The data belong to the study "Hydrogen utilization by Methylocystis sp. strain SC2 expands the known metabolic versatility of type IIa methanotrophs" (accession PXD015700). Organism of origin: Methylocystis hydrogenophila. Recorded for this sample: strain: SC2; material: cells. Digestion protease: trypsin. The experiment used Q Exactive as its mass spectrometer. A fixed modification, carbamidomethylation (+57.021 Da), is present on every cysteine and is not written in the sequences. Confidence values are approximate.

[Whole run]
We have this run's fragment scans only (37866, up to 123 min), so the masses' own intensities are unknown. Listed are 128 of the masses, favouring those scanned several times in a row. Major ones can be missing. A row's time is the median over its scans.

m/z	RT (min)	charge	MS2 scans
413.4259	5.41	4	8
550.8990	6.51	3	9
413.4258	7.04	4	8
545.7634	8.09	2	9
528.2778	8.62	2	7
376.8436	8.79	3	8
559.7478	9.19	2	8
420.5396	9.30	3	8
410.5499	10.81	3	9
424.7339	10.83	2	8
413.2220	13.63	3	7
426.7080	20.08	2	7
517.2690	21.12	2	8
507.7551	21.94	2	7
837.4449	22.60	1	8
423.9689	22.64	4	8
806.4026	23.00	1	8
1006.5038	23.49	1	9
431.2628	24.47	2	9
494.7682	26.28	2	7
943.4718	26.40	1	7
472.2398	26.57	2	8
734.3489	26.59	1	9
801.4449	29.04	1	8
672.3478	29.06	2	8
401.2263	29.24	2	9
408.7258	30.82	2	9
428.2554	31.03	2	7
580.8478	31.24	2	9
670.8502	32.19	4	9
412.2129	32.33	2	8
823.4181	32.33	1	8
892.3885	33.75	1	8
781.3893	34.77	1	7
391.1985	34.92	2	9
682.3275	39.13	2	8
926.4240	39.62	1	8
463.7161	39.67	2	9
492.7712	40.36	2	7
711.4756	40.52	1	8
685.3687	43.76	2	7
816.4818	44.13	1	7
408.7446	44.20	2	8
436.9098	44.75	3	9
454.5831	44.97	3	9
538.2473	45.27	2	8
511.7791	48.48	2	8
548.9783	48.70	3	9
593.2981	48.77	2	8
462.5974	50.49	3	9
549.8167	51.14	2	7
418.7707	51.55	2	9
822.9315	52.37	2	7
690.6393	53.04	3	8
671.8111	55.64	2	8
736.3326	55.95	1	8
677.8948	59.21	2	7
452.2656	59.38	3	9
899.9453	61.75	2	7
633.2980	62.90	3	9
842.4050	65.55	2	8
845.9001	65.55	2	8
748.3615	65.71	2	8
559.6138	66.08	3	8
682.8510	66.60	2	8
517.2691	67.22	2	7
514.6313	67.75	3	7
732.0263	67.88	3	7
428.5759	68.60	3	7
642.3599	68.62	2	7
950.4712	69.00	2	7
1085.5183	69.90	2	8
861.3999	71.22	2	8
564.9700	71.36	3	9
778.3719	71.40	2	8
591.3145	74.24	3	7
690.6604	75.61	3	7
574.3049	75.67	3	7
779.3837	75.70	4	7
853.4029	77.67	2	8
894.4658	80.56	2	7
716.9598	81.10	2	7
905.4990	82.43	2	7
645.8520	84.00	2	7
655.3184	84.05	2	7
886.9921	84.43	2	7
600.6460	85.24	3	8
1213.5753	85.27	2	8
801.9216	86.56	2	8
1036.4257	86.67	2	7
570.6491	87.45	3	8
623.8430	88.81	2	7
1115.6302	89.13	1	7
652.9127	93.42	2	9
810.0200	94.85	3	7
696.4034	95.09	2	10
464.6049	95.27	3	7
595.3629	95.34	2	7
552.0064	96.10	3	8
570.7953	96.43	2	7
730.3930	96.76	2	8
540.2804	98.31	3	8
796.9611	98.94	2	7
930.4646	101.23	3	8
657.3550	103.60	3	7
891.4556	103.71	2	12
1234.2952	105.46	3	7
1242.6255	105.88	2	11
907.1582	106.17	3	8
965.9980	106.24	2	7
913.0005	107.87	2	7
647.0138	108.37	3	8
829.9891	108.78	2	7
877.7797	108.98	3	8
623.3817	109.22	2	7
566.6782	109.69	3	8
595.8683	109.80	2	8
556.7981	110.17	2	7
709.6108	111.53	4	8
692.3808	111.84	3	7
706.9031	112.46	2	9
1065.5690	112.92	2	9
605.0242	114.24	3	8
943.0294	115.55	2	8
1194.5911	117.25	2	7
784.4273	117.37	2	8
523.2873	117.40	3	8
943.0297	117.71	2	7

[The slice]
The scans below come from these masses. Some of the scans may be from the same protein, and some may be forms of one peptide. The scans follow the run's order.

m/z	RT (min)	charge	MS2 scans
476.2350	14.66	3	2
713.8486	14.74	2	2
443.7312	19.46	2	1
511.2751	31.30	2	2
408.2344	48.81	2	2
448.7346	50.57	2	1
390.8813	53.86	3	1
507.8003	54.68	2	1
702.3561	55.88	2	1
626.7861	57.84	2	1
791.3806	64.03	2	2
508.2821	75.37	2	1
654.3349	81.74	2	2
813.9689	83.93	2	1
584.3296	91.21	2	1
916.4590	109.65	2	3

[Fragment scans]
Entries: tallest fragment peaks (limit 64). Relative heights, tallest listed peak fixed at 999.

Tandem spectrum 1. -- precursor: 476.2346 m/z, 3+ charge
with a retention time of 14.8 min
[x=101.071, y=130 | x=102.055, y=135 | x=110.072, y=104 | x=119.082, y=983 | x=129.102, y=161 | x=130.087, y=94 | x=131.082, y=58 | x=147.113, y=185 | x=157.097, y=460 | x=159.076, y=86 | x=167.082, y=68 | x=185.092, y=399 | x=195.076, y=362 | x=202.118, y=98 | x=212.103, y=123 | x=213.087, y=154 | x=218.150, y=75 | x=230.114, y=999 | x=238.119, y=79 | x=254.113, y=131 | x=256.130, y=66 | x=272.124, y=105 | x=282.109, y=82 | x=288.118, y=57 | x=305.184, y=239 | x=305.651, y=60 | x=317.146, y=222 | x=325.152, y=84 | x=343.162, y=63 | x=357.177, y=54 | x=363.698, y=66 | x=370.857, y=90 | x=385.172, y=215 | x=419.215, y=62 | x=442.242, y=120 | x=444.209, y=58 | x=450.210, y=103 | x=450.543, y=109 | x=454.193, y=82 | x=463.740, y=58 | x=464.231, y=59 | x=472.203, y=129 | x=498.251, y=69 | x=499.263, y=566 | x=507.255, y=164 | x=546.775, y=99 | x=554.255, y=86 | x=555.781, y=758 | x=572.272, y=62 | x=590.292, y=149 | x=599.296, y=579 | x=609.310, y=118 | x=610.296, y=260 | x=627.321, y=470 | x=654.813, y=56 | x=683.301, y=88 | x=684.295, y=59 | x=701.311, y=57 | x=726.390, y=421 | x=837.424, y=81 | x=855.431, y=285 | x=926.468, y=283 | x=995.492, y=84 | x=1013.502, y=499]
Assignment: TQSPSAEVQGHSAK
Assignment confidence: high, 99%
Other contenders: none
Assignments:
230.114 b2
555.781 y11++
599.296 y12++
499.263 y5
1013.502 y10
627.321 y6
157.097 SP-CO internal
726.390 y7
185.092 SP internal
855.431 y8
926.468 y9
610.296 y6-NH3
305.184 y3
317.146 b3
385.172 PSAE internal
147.113 y1
507.255 y10++
129.102 y1-H2O
213.087 b2-NH3
590.292 y12-H2O++
102.055 E immonium
254.113 SPS-H2O internal
101.071 Q immonium
212.103 b2-H2O
442.242 y4
609.310 y6-H2O
272.124 SPS internal
110.072 H immonium
546.775 y11-H2O++
202.118 a2
130.087 y1-NH3
370.857 y11+++
683.301 b7-H2O
554.255 b6-H2O
159.076 SA internal
995.492 y10-H2O
837.424 y8-H2O
238.119 PSA-H2O internal
218.150 y2
498.251 y10-H2O++
167.082 SP-H2O internal
363.698 y7++
256.130 PSA internal
343.162 SPSA internal
572.272 b6
419.215 y8-H2O++
305.651 y6-NH3++
131.082 SA-CO internal
463.740 y9++
288.118 SAE internal
701.311 b7
654.813 y13-NH3++
357.177 EVQ internal

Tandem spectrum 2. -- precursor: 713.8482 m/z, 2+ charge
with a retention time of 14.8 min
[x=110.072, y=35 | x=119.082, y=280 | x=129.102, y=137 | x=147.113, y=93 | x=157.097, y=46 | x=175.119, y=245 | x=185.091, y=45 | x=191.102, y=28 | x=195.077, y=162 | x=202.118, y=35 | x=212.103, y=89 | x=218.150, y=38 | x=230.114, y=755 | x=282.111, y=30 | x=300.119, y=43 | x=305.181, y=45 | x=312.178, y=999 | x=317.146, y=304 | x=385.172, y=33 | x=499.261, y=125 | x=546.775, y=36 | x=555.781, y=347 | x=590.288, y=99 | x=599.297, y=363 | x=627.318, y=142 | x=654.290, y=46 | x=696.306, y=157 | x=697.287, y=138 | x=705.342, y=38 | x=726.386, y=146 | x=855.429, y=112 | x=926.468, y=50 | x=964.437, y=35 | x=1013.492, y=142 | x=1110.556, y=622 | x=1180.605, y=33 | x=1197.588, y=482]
Same neutral mass as scan 1, at another charge and at about the same time. Recurring here: that scan's y5, y6, y7, y8, y9, y10, y11++ and y12++.
Assignment: TQSPSAEVQGHSAK
Assignment confidence: high, 99%
Other contenders: none
Assignments:
230.114 b2
1110.556 y11
1197.588 y12
599.297 y12++
555.781 y11++
317.146 b3
726.386 y7
1013.492 y10
627.318 y6
129.102 y1-H2O
499.261 y5
855.429 y8
590.288 y12-H2O++
147.113 y1
212.103 b2-H2O
926.468 y9
157.097 SP-CO internal
185.091 SP internal
305.181 y3
300.119 b3-NH3
218.150 y2
705.342 prec-NH3++
546.775 y11-H2O++
110.072 H immonium
202.118 a2
385.172 PSAE internal

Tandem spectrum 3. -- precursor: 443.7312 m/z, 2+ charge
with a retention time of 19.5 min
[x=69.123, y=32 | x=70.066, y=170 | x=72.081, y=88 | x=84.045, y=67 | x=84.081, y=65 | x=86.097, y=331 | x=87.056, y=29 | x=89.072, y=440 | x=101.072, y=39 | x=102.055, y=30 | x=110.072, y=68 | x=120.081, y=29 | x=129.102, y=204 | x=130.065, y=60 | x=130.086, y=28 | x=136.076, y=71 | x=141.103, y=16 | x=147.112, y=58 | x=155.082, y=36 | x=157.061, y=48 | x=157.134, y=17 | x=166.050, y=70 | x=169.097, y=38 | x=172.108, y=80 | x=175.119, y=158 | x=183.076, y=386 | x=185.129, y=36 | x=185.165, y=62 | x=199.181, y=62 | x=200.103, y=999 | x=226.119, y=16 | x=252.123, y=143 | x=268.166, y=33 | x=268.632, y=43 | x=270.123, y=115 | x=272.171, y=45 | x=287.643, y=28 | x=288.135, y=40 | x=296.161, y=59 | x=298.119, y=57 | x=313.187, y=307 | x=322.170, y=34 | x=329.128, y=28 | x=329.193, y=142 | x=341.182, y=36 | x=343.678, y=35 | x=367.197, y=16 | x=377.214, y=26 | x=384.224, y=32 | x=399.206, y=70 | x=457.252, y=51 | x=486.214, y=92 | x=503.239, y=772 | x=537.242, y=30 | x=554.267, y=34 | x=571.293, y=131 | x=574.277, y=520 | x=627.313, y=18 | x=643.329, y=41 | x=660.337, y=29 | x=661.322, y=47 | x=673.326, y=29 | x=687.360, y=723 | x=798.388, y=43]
Assignment: AQLAPACR
Assignment confidence: fairly high, 95%
Other contenders: none
Assignments:
200.103 b2
503.239 y4
687.360 y6
574.277 y5
183.076 b2-NH3
86.097 L/I immonium
313.187 b3
70.066 P immonium
175.119 y1
252.123 y4++
486.214 y4-NH3
172.108 a2
84.045 Q-NH3 immonium
296.161 b3-NH3
798.388 y7-NH3
101.072 Q immonium
169.097 AP internal
185.129 LA internal
384.224 b4
329.128 PAC internal
287.643 y5++
157.134 LA-CO internal
141.103 AP-CO internal
367.197 b4-NH3

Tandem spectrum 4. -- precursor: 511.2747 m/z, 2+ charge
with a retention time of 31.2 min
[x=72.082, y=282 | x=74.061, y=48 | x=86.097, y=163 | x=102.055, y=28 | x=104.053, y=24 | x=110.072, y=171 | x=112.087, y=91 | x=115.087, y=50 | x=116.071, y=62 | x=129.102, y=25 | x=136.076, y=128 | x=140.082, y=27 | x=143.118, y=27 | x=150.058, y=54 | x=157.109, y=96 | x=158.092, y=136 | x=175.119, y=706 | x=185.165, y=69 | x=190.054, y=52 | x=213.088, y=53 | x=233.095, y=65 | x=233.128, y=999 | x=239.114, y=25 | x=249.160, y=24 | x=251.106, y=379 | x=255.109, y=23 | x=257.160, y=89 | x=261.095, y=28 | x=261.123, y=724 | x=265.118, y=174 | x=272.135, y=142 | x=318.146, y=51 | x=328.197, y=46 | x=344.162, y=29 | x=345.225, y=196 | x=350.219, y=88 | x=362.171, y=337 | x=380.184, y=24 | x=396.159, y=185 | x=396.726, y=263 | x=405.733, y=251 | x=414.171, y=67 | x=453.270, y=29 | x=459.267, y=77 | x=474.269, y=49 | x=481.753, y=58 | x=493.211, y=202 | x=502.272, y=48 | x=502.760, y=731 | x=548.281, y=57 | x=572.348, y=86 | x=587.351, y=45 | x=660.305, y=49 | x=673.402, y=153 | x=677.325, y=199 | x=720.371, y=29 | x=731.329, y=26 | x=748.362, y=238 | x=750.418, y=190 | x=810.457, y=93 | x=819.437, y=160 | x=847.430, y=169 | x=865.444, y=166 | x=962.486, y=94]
Assignment: RDYIGIER
Assignment confidence: high, 99%
Other contenders: none
Assignments:
502.760 prec-NH3++
175.119 y1
750.418 y6
847.430 b7
865.444 y7
86.097 L/I immonium
819.437 a7
272.135 b2
158.092 y1-NH3
136.076 Y immonium
157.109 y1-H2O
112.087 R-NH3 immonium
548.281 b4
474.269 y4
502.272 prec-H2O++
587.351 y5
102.055 E immonium
255.109 b2-NH3

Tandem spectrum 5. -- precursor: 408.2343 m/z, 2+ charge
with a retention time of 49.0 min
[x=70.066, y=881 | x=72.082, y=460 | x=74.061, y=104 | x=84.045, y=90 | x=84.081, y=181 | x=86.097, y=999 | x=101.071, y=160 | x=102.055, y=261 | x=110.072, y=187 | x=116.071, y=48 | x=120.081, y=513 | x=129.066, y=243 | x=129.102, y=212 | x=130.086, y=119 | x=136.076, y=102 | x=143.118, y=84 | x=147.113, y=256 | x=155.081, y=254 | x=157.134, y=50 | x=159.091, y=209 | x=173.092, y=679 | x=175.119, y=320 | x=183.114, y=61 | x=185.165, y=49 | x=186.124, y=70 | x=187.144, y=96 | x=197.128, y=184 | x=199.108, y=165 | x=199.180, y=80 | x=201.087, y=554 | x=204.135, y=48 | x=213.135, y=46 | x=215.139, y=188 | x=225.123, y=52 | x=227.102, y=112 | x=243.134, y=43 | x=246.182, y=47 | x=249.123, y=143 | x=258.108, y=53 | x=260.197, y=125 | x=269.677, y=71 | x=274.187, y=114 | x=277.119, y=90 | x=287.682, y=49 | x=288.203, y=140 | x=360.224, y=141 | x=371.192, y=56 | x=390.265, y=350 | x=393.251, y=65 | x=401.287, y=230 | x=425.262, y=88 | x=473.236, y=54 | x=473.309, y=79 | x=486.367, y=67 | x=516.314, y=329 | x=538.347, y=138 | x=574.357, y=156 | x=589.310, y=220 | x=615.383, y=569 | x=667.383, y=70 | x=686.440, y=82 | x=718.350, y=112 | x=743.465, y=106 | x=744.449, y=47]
Assignment: AEGLGQIK
Assignment confidence: very low, 35%
Other contenders: none
Assignments:
86.097 L/I immonium
173.092 a2
615.383 y6
201.087 b2
102.055 E immonium
147.113 y1
129.102 y1-H2O
84.081 K-NH3 immonium
101.071 Q immonium
260.197 y2
130.086 y1-NH3
84.045 E-H2O immonium
371.192 b4
258.108 b3

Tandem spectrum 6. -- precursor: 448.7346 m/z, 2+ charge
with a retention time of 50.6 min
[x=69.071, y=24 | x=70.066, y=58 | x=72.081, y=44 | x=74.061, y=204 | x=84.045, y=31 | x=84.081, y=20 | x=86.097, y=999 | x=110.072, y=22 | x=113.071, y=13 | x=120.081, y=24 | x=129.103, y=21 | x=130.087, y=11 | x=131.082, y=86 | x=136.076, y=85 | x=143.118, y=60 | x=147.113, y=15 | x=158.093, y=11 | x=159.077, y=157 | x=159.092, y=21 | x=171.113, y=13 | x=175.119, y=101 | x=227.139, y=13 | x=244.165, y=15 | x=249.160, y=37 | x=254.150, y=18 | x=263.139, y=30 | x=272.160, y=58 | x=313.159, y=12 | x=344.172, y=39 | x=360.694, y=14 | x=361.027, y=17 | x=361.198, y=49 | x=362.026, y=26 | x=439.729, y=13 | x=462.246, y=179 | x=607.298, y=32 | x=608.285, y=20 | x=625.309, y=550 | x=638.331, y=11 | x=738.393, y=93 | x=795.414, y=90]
Assignment: TGIYTWR
Assignment confidence: fairly high, 95%
Other contenders: none
Assignments:
86.097 L/I immonium
625.309 y4
74.061 a1
462.246 y3
159.077 b2
175.119 y1
738.393 y5
795.414 y6
131.082 a2
136.076 Y immonium
143.118 GI-CO internal
272.160 b3
361.198 y2
344.172 y2-NH3
607.298 y4-H2O
159.092 W immonium
608.285 y4-NH3
254.150 b3-H2O
244.165 a3
360.694 y5-H2O++
439.729 prec-H2O++
171.113 GI internal
313.159 y4++
158.093 y1-NH3

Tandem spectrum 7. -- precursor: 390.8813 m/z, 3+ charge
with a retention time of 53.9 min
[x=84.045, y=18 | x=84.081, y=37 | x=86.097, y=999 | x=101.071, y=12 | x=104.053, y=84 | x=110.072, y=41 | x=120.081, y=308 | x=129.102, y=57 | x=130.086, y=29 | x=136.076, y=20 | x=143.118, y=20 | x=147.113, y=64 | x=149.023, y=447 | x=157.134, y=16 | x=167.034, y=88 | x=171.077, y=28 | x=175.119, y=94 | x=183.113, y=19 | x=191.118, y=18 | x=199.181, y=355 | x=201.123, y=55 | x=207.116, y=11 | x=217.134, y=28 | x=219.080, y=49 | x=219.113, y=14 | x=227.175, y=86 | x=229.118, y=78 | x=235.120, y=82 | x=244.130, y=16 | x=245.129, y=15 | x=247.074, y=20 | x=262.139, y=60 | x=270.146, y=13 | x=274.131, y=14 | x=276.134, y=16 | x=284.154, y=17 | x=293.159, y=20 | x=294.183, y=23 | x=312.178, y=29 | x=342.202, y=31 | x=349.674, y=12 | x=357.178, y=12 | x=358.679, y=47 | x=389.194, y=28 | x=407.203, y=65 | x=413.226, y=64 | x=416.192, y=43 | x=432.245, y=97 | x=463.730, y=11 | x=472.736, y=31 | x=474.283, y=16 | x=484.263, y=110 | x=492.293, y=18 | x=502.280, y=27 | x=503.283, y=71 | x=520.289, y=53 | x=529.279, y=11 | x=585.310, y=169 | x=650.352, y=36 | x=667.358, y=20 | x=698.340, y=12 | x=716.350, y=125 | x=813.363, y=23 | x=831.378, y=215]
Assignment: LLIDMTATHR
Assignment confidence: high, 99%
Other contenders: none
Assignments:
86.097 L/I immonium
199.181 a2
831.378 y7
585.310 y5
716.350 y6
484.263 y4
175.119 y1
227.175 b2
104.053 M immonium
229.118 ID internal
413.226 y3
201.123 ID-CO internal
219.080 DM-CO internal
358.679 y6++
416.192 y7++
110.072 H immonium
342.202 LID internal
472.736 y8++
312.178 y2
813.363 y7-H2O
293.159 y5++
247.074 DM internal
284.154 y5-H2O++
349.674 y6-H2O++
698.340 y6-H2O
207.116 y3++
529.279 y9++
463.730 y8-H2O++

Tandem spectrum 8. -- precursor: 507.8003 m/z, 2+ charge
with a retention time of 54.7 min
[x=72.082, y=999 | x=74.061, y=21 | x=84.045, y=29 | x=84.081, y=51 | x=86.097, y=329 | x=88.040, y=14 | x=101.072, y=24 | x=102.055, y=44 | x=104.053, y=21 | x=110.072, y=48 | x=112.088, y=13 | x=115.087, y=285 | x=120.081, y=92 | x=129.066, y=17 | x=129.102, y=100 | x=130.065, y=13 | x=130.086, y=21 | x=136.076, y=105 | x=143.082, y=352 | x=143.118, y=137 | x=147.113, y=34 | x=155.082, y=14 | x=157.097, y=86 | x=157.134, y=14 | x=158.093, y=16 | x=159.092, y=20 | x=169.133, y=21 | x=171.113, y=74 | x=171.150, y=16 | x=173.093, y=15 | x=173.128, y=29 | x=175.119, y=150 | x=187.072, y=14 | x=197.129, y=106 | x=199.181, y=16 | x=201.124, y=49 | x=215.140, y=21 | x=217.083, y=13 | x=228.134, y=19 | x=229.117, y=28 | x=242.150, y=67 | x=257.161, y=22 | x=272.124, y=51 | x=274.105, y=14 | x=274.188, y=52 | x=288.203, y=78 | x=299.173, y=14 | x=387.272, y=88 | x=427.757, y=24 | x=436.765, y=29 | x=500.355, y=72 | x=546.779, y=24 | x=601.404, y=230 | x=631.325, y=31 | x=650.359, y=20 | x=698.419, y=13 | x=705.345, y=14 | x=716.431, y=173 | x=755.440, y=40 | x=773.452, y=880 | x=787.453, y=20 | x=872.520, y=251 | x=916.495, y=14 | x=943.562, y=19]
Assignment: AAVGDTLLVR
Assignment confidence: high, 99%
Other contenders: none
Assignments:
72.082 V immonium
773.452 y7
143.082 b2
86.097 L/I immonium
115.087 a2
872.520 y8
601.404 y5
716.431 y6
175.119 y1
143.118 AV-CO internal
197.129 TL-H2O internal
129.102 VG-CO internal
387.272 y3
157.097 VG internal
171.113 AV internal
500.355 y4
242.150 b3
274.188 y2
272.124 VGD internal
755.440 y7-H2O
436.765 y8++
427.757 y8-H2O++
257.161 y2-NH3
74.061 T immonium
215.140 TL internal
228.134 AVG internal
943.562 y9
158.093 y1-NH3
299.173 b4
88.040 D immonium
274.105 GDT internal
112.088 R-NH3 immonium
698.419 y6-H2O
217.083 DT internal

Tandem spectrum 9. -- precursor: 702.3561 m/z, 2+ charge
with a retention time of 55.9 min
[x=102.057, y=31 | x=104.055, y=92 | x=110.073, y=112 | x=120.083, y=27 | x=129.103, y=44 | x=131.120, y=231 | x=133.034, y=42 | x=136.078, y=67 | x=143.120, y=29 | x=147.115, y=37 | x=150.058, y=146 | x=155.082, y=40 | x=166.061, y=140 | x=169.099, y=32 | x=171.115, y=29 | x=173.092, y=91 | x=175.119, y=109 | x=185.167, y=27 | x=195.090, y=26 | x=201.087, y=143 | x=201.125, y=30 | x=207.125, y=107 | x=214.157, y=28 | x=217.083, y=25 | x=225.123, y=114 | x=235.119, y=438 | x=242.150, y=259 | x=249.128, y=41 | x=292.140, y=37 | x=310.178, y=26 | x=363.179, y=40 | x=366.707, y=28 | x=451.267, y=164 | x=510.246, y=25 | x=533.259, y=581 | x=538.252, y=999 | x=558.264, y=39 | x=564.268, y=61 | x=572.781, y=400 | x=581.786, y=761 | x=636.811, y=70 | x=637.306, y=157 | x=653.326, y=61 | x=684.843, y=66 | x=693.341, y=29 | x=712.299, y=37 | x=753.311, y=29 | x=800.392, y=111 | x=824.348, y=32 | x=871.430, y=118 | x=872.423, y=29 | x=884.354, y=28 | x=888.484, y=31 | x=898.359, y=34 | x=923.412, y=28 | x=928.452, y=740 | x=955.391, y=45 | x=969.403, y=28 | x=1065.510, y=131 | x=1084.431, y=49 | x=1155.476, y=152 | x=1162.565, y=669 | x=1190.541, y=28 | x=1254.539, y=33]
Assignment: LQPHGAFSDYLR
Assignment confidence: high, 99%
Other contenders: none
Assignments:
581.786 y10++
928.452 y8
1162.565 y10
533.259 y9++
235.119 PH internal
572.781 y10-H2O++
242.150 b2
451.267 y3
637.306 y11-NH3++
1065.510 y9
871.430 y7
225.123 b2-NH3
110.073 H immonium
800.392 y6
175.119 y1
207.125 PH-CO internal
636.811 y11-H2O++
136.078 Y immonium
653.326 y5
363.179 QPH internal
292.140 PHG internal
214.157 a2
120.083 F immonium
510.246 PHGAF internal

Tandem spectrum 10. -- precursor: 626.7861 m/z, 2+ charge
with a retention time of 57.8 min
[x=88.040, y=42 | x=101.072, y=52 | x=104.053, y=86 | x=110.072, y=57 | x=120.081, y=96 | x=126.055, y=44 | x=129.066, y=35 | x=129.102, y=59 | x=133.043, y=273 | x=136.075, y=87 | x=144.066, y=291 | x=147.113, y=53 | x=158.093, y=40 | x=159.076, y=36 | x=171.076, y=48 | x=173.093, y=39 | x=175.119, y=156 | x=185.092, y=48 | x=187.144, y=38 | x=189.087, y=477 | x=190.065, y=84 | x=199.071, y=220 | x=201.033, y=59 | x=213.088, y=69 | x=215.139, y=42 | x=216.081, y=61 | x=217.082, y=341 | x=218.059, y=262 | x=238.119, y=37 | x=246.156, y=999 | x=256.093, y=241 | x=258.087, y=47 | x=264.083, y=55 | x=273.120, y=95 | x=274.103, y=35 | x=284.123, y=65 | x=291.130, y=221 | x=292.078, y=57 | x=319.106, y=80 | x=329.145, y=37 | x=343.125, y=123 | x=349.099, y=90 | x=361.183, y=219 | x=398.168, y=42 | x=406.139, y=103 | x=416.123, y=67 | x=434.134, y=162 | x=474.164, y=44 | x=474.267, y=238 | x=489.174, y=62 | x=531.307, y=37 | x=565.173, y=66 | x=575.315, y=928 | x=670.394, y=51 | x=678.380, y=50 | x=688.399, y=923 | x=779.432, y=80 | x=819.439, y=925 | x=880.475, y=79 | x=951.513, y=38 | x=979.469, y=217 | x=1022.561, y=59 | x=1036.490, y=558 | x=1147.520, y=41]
Assignment: DTGCMLTLDAR
Assignment confidence: high, 99%
Other contenders: none
Assignments:
246.156 y2
575.315 y5
819.439 y7
688.399 y6
1036.490 y9
189.087 a2
217.082 b2
133.043 C(cam) immonium
218.059 GC internal
256.093 b3-H2O
474.267 y4
199.071 b2-H2O
361.183 y3
979.469 y8
434.134 b4
175.119 y1
406.139 a4
349.099 GCM internal
104.053 M immonium
190.065 GC-CO internal
319.106 TGC internal
416.123 b4-H2O
565.173 b5
292.078 CM internal
264.083 CM-CO internal
670.394 y6-H2O
215.139 LT internal
88.040 a1
158.093 y1-NH3
187.144 LT-CO internal
159.076 TG internal
274.103 b3

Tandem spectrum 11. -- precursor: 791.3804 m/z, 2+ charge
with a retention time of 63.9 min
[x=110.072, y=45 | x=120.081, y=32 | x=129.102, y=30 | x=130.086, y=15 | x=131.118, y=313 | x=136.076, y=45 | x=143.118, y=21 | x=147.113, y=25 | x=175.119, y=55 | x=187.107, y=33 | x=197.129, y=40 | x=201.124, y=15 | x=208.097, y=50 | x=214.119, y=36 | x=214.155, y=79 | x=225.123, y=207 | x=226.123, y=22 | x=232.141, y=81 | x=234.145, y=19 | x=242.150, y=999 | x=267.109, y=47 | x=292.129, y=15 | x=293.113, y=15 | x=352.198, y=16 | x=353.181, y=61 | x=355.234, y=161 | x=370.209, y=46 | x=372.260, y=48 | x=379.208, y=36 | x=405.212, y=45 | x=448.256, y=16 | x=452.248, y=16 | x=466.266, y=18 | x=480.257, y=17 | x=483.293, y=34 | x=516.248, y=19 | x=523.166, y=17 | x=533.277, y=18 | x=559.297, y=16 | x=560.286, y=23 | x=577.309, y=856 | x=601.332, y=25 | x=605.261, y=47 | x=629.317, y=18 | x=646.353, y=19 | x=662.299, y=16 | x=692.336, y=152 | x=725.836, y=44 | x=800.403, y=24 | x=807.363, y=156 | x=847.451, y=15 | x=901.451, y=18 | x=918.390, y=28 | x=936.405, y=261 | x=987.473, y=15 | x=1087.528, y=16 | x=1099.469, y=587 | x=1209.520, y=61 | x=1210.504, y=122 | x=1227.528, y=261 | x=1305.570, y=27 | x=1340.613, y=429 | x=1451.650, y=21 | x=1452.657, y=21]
Assignment: LQLQYEDDPTFGR
Assignment confidence: high, 99%
Other contenders: none
Assignments:
242.150 b2
577.309 y5
1099.469 y9
1340.613 y11
936.405 y8
1227.528 y10
225.123 b2-NH3
355.234 b3
807.363 y7
692.336 y6
1210.504 y10-NH3
232.141 y2
214.155 a2
1209.520 y10-H2O
175.119 y1
605.261 y10-H2O++
370.209 QLQ internal
136.076 Y immonium
405.212 LQY internal
725.836 y12-H2O++
379.208 y3
483.293 b4
120.081 F immonium
918.390 y8-H2O
560.286 y5-NH3
1452.657 y12-NH3 iso1
1451.650 y12-NH3
646.353 b5
466.266 b4-NH3
523.166 YEDD internal
480.257 y4
559.297 y5-H2O
662.299 y11-NH3++
293.113 YE internal
292.129 QY internal

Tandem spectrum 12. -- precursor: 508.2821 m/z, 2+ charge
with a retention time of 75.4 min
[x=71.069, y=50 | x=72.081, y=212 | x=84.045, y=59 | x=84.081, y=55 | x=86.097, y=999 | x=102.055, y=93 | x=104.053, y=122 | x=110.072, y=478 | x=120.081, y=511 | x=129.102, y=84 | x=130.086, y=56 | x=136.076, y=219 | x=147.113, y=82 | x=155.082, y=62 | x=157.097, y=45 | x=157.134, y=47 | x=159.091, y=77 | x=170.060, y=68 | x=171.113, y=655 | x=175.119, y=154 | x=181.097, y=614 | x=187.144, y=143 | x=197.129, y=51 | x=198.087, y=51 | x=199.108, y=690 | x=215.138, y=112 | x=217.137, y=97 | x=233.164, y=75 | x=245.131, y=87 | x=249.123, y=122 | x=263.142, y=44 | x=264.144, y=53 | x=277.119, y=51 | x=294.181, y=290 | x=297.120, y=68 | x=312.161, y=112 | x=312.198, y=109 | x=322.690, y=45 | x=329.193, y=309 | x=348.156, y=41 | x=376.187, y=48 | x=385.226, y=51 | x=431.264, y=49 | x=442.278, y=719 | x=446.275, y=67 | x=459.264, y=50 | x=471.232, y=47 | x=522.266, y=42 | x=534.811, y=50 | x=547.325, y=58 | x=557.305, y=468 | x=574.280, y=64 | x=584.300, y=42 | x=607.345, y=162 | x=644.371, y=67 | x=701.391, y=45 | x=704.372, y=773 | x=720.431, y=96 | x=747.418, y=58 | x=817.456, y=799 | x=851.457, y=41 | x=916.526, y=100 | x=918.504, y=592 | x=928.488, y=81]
Assignment: PTLFDLPGR
Assignment confidence: high, 99%
Other contenders: none
Assignments:
86.097 L/I immonium
817.456 y7
704.372 y6
442.278 y4
199.108 b2
171.113 a2
181.097 b2-H2O
918.504 y8
120.081 F immonium
557.305 y5
329.193 y3
294.181 b3-H2O
175.119 y1
187.144 TL-CO internal
215.138 TL internal
155.082 PG internal
197.129 TL-H2O internal
459.264 b4
431.264 a4
376.187 LFD internal

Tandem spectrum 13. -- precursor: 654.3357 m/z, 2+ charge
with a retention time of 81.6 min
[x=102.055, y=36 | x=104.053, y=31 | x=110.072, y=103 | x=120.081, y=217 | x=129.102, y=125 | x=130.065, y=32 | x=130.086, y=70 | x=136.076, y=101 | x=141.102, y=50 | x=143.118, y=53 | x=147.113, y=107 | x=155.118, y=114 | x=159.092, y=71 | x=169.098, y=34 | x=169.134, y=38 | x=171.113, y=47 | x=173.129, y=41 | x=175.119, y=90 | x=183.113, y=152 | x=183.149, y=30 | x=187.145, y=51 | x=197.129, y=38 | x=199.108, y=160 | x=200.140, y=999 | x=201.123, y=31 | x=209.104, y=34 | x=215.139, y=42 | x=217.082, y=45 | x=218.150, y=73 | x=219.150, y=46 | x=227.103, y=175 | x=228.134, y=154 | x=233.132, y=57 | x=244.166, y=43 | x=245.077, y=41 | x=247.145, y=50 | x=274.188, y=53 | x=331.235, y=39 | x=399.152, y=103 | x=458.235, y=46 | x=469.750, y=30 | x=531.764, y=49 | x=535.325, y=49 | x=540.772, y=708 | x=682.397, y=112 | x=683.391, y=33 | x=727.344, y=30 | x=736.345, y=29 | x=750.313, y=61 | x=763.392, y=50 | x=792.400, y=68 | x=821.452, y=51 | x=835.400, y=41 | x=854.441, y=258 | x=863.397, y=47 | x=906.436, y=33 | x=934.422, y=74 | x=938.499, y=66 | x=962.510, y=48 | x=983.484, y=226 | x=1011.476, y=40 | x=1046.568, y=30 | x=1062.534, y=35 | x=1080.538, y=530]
Assignment: NLPEGDFGFLAK
Assignment confidence: high, 99%
Other contenders: none
Assignments:
200.140 a2
540.772 y10++
1080.538 y10
854.441 y8
983.484 y9
120.081 F immonium
227.103 PE internal
199.108 PE-CO internal
228.134 b2
129.102 y1-H2O
682.397 y6
147.113 y1
399.152 PEGD internal
218.150 y2
130.086 y1-NH3
531.764 y10-H2O++
535.325 y5
331.235 y3
102.055 E immonium
1062.534 y10-H2O
201.123 y2-NH3

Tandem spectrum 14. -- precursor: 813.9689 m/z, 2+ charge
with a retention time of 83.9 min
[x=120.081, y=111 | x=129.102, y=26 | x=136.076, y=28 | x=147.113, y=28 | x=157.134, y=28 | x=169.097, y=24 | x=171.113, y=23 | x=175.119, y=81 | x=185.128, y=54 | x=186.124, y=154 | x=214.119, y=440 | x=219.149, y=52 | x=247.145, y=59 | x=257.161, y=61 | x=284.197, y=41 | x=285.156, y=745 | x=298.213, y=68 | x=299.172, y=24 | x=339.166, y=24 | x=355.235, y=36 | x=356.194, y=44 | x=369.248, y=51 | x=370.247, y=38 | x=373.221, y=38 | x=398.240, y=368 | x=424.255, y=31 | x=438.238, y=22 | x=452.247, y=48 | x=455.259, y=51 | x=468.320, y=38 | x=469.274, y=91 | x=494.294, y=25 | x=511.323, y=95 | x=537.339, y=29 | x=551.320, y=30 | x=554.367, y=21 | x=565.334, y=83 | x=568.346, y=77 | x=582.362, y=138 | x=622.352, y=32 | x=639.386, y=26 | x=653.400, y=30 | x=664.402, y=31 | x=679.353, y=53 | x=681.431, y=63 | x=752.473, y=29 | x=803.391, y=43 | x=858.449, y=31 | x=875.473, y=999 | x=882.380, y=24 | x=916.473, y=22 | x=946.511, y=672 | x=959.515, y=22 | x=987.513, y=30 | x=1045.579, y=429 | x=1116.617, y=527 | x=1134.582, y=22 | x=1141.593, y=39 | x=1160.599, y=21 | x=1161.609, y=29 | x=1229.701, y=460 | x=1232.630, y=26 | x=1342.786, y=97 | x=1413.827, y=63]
Assignment: NVAIIAVAPVGNYAVR
Assignment confidence: high, 99%
Other contenders: none
Assignments:
875.473 y8
285.156 b3
946.511 y9
1116.617 y11
1229.701 y12
214.119 b2
1045.579 y10
398.240 b4
186.124 a2
582.362 b6
1342.786 y13
511.323 b5
565.334 b6-NH3
175.119 y1
298.213 AII internal
1413.827 y14
681.431 b7
257.161 a3
185.128 AI internal
679.353 y6
369.248 AIIA internal
284.197 VAI internal
370.247 a4
355.235 IAVA internal
664.402 b7-NH3
858.449 y8-NH3
752.473 b8
157.134 AI-CO internal
136.076 Y immonium
494.294 b5-NH3
169.097 AP internal
171.113 VA internal
438.238 y8++
554.367 a6

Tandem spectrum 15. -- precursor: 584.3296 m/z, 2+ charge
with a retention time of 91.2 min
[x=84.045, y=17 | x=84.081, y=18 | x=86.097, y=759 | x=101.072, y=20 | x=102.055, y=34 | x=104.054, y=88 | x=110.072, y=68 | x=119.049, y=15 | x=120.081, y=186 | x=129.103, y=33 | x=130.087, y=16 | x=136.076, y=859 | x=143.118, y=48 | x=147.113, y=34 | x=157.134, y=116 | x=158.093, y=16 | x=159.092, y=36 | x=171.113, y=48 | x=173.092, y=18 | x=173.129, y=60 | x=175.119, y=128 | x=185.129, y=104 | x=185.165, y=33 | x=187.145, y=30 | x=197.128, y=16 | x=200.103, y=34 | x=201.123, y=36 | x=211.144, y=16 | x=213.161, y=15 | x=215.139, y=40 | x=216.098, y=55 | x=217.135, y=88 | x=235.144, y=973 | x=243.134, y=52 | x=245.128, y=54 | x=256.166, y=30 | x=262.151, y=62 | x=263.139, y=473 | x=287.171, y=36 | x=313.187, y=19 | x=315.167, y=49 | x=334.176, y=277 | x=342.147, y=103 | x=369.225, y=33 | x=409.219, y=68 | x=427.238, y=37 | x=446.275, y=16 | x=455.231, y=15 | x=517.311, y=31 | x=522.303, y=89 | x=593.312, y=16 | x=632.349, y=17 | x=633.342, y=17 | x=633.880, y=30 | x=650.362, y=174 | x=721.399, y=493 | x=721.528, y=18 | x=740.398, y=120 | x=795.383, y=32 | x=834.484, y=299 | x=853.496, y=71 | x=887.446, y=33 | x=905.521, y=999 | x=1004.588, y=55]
Assignment: YVALAQLFSR
Assignment confidence: high, 99%
Other contenders: none
Assignments:
905.521 y8
235.144 a2
136.076 Y immonium
86.097 L/I immonium
721.399 y6
263.139 b2
834.484 y7
334.176 b3
120.081 F immonium
650.362 y5
175.119 y1
157.134 AL-CO internal
185.129 AL internal
522.303 y4
409.219 y3
262.151 y2
1004.588 y9
245.128 b2-H2O
143.118 VA-CO internal
171.113 VA internal
200.103 AQ internal
256.166 ALA internal
101.072 Q immonium
313.187 LAQ internal
84.045 Q-NH3 immonium
632.349 y5-H2O
633.342 y5-NH3
158.093 y1-NH3

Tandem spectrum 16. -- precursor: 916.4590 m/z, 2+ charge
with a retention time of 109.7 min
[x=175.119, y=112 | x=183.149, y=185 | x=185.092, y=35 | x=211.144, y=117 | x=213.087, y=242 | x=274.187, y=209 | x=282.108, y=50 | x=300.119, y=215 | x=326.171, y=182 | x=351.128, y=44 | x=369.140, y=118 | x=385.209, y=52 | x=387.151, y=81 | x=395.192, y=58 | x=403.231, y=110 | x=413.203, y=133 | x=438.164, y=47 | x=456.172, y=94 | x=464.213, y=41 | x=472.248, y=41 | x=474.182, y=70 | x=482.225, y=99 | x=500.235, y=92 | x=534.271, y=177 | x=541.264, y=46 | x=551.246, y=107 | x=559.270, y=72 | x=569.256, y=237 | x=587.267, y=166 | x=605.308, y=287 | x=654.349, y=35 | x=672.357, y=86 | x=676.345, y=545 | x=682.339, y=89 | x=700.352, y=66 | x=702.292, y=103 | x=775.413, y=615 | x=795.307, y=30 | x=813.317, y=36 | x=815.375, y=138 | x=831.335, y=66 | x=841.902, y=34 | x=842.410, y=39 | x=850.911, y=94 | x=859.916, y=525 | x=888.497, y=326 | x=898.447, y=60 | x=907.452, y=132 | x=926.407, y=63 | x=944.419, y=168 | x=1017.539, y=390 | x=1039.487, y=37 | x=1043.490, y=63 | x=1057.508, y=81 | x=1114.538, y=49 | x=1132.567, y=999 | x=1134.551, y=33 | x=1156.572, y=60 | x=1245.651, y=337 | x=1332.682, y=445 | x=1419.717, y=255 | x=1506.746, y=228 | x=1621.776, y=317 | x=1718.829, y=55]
Assignment: not identified

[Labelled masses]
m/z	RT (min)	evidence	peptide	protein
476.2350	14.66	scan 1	TQSPSAEVQGHSAK	DUF971 domain-containing protein (A0A3G8M778)
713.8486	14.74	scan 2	TQSPSAEVQGHSAK	DUF971 domain-containing protein (A0A3G8M778)
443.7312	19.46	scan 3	AQLAPACR	Alkaline proteinase inhibitor/ Outer membrane lipoprotein Omp19 domain-containing protein (A0ABX6EDE1)
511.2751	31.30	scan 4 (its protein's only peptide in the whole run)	RDYIGIER	Methyltransferase (A0A9W6GPP0) (rests on one peptide)
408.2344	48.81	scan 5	AEGLGQIK (only a guess)	PQQ-dependent dehydrogenase, methanol/ethanol family (A0A3G8M8T1), if the peptide is right
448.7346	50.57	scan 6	TGIYTWR	DUF971 domain-containing protein (A0A3G8M778)
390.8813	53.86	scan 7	LLIDMTATHR	Glycosyltransferase family 4 protein (A0ABX6EDG8)
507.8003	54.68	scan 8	AAVGDTLLVR	2Fe-2S iron-sulfur cluster binding domain-containing protein (A0ABX6EQ93)
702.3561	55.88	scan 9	LQPHGAFSDYLR	a variant or close relative of 2Fe-2S iron-sulfur cluster binding domain-containing protein (A0ABX6EQ93)
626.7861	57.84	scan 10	DTGCMLTLDAR	Alkaline proteinase inhibitor/ Outer membrane lipoprotein Omp19 domain-containing protein (A0ABX6EDE1)
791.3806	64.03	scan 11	LQLQYEDDPTFGR	2Fe-2S iron-sulfur cluster binding domain-containing protein (A0ABX6EQ93)
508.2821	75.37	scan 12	PTLFDLPGR	Peptidase M14 (A0ABX6EL18)
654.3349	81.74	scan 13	NLPEGDFGFLAK	histidine kinase (A0A3G8M465)
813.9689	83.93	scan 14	NVAIIAVAPVGNYAVR	DUF971 domain-containing protein (A0A3G8M778)
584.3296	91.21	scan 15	YVALAQLFSR	Peptidase M14 (A0ABX6EL18)
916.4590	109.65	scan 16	unknown	-

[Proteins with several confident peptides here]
- Scans 1, 2, 6 and 14: 3 peptides of DUF971 domain-containing protein (EHO51_13185, A0A3G8M778, Methylocystis rosea). These scans cover residues 38-51, 61-76 and 85-91 of its 124 residues.
- Scans 3 and 10: 2 peptides of Alkaline proteinase inhibitor/ Outer membrane lipoprotein Omp19 domain-containing protein (F7D13_02045, A0ABX6EDE1, Methylocystis rosea). These scans cover residues 51-61 and 70-77 of its 131 residues.
- Scans 8, 9 and 11: 3 peptides of 2Fe-2S iron-sulfur cluster binding domain-containing protein (F7D13_15990, A0ABX6EQ93, Methylocystis rosea) or of its close relatives.
- Scans 12 and 15: 2 peptides of Peptidase M14 (F7D13_15905, A0ABX6EL18, Methylocystis rosea). These scans cover residues 35-43 and 160-169 of its 355 residues.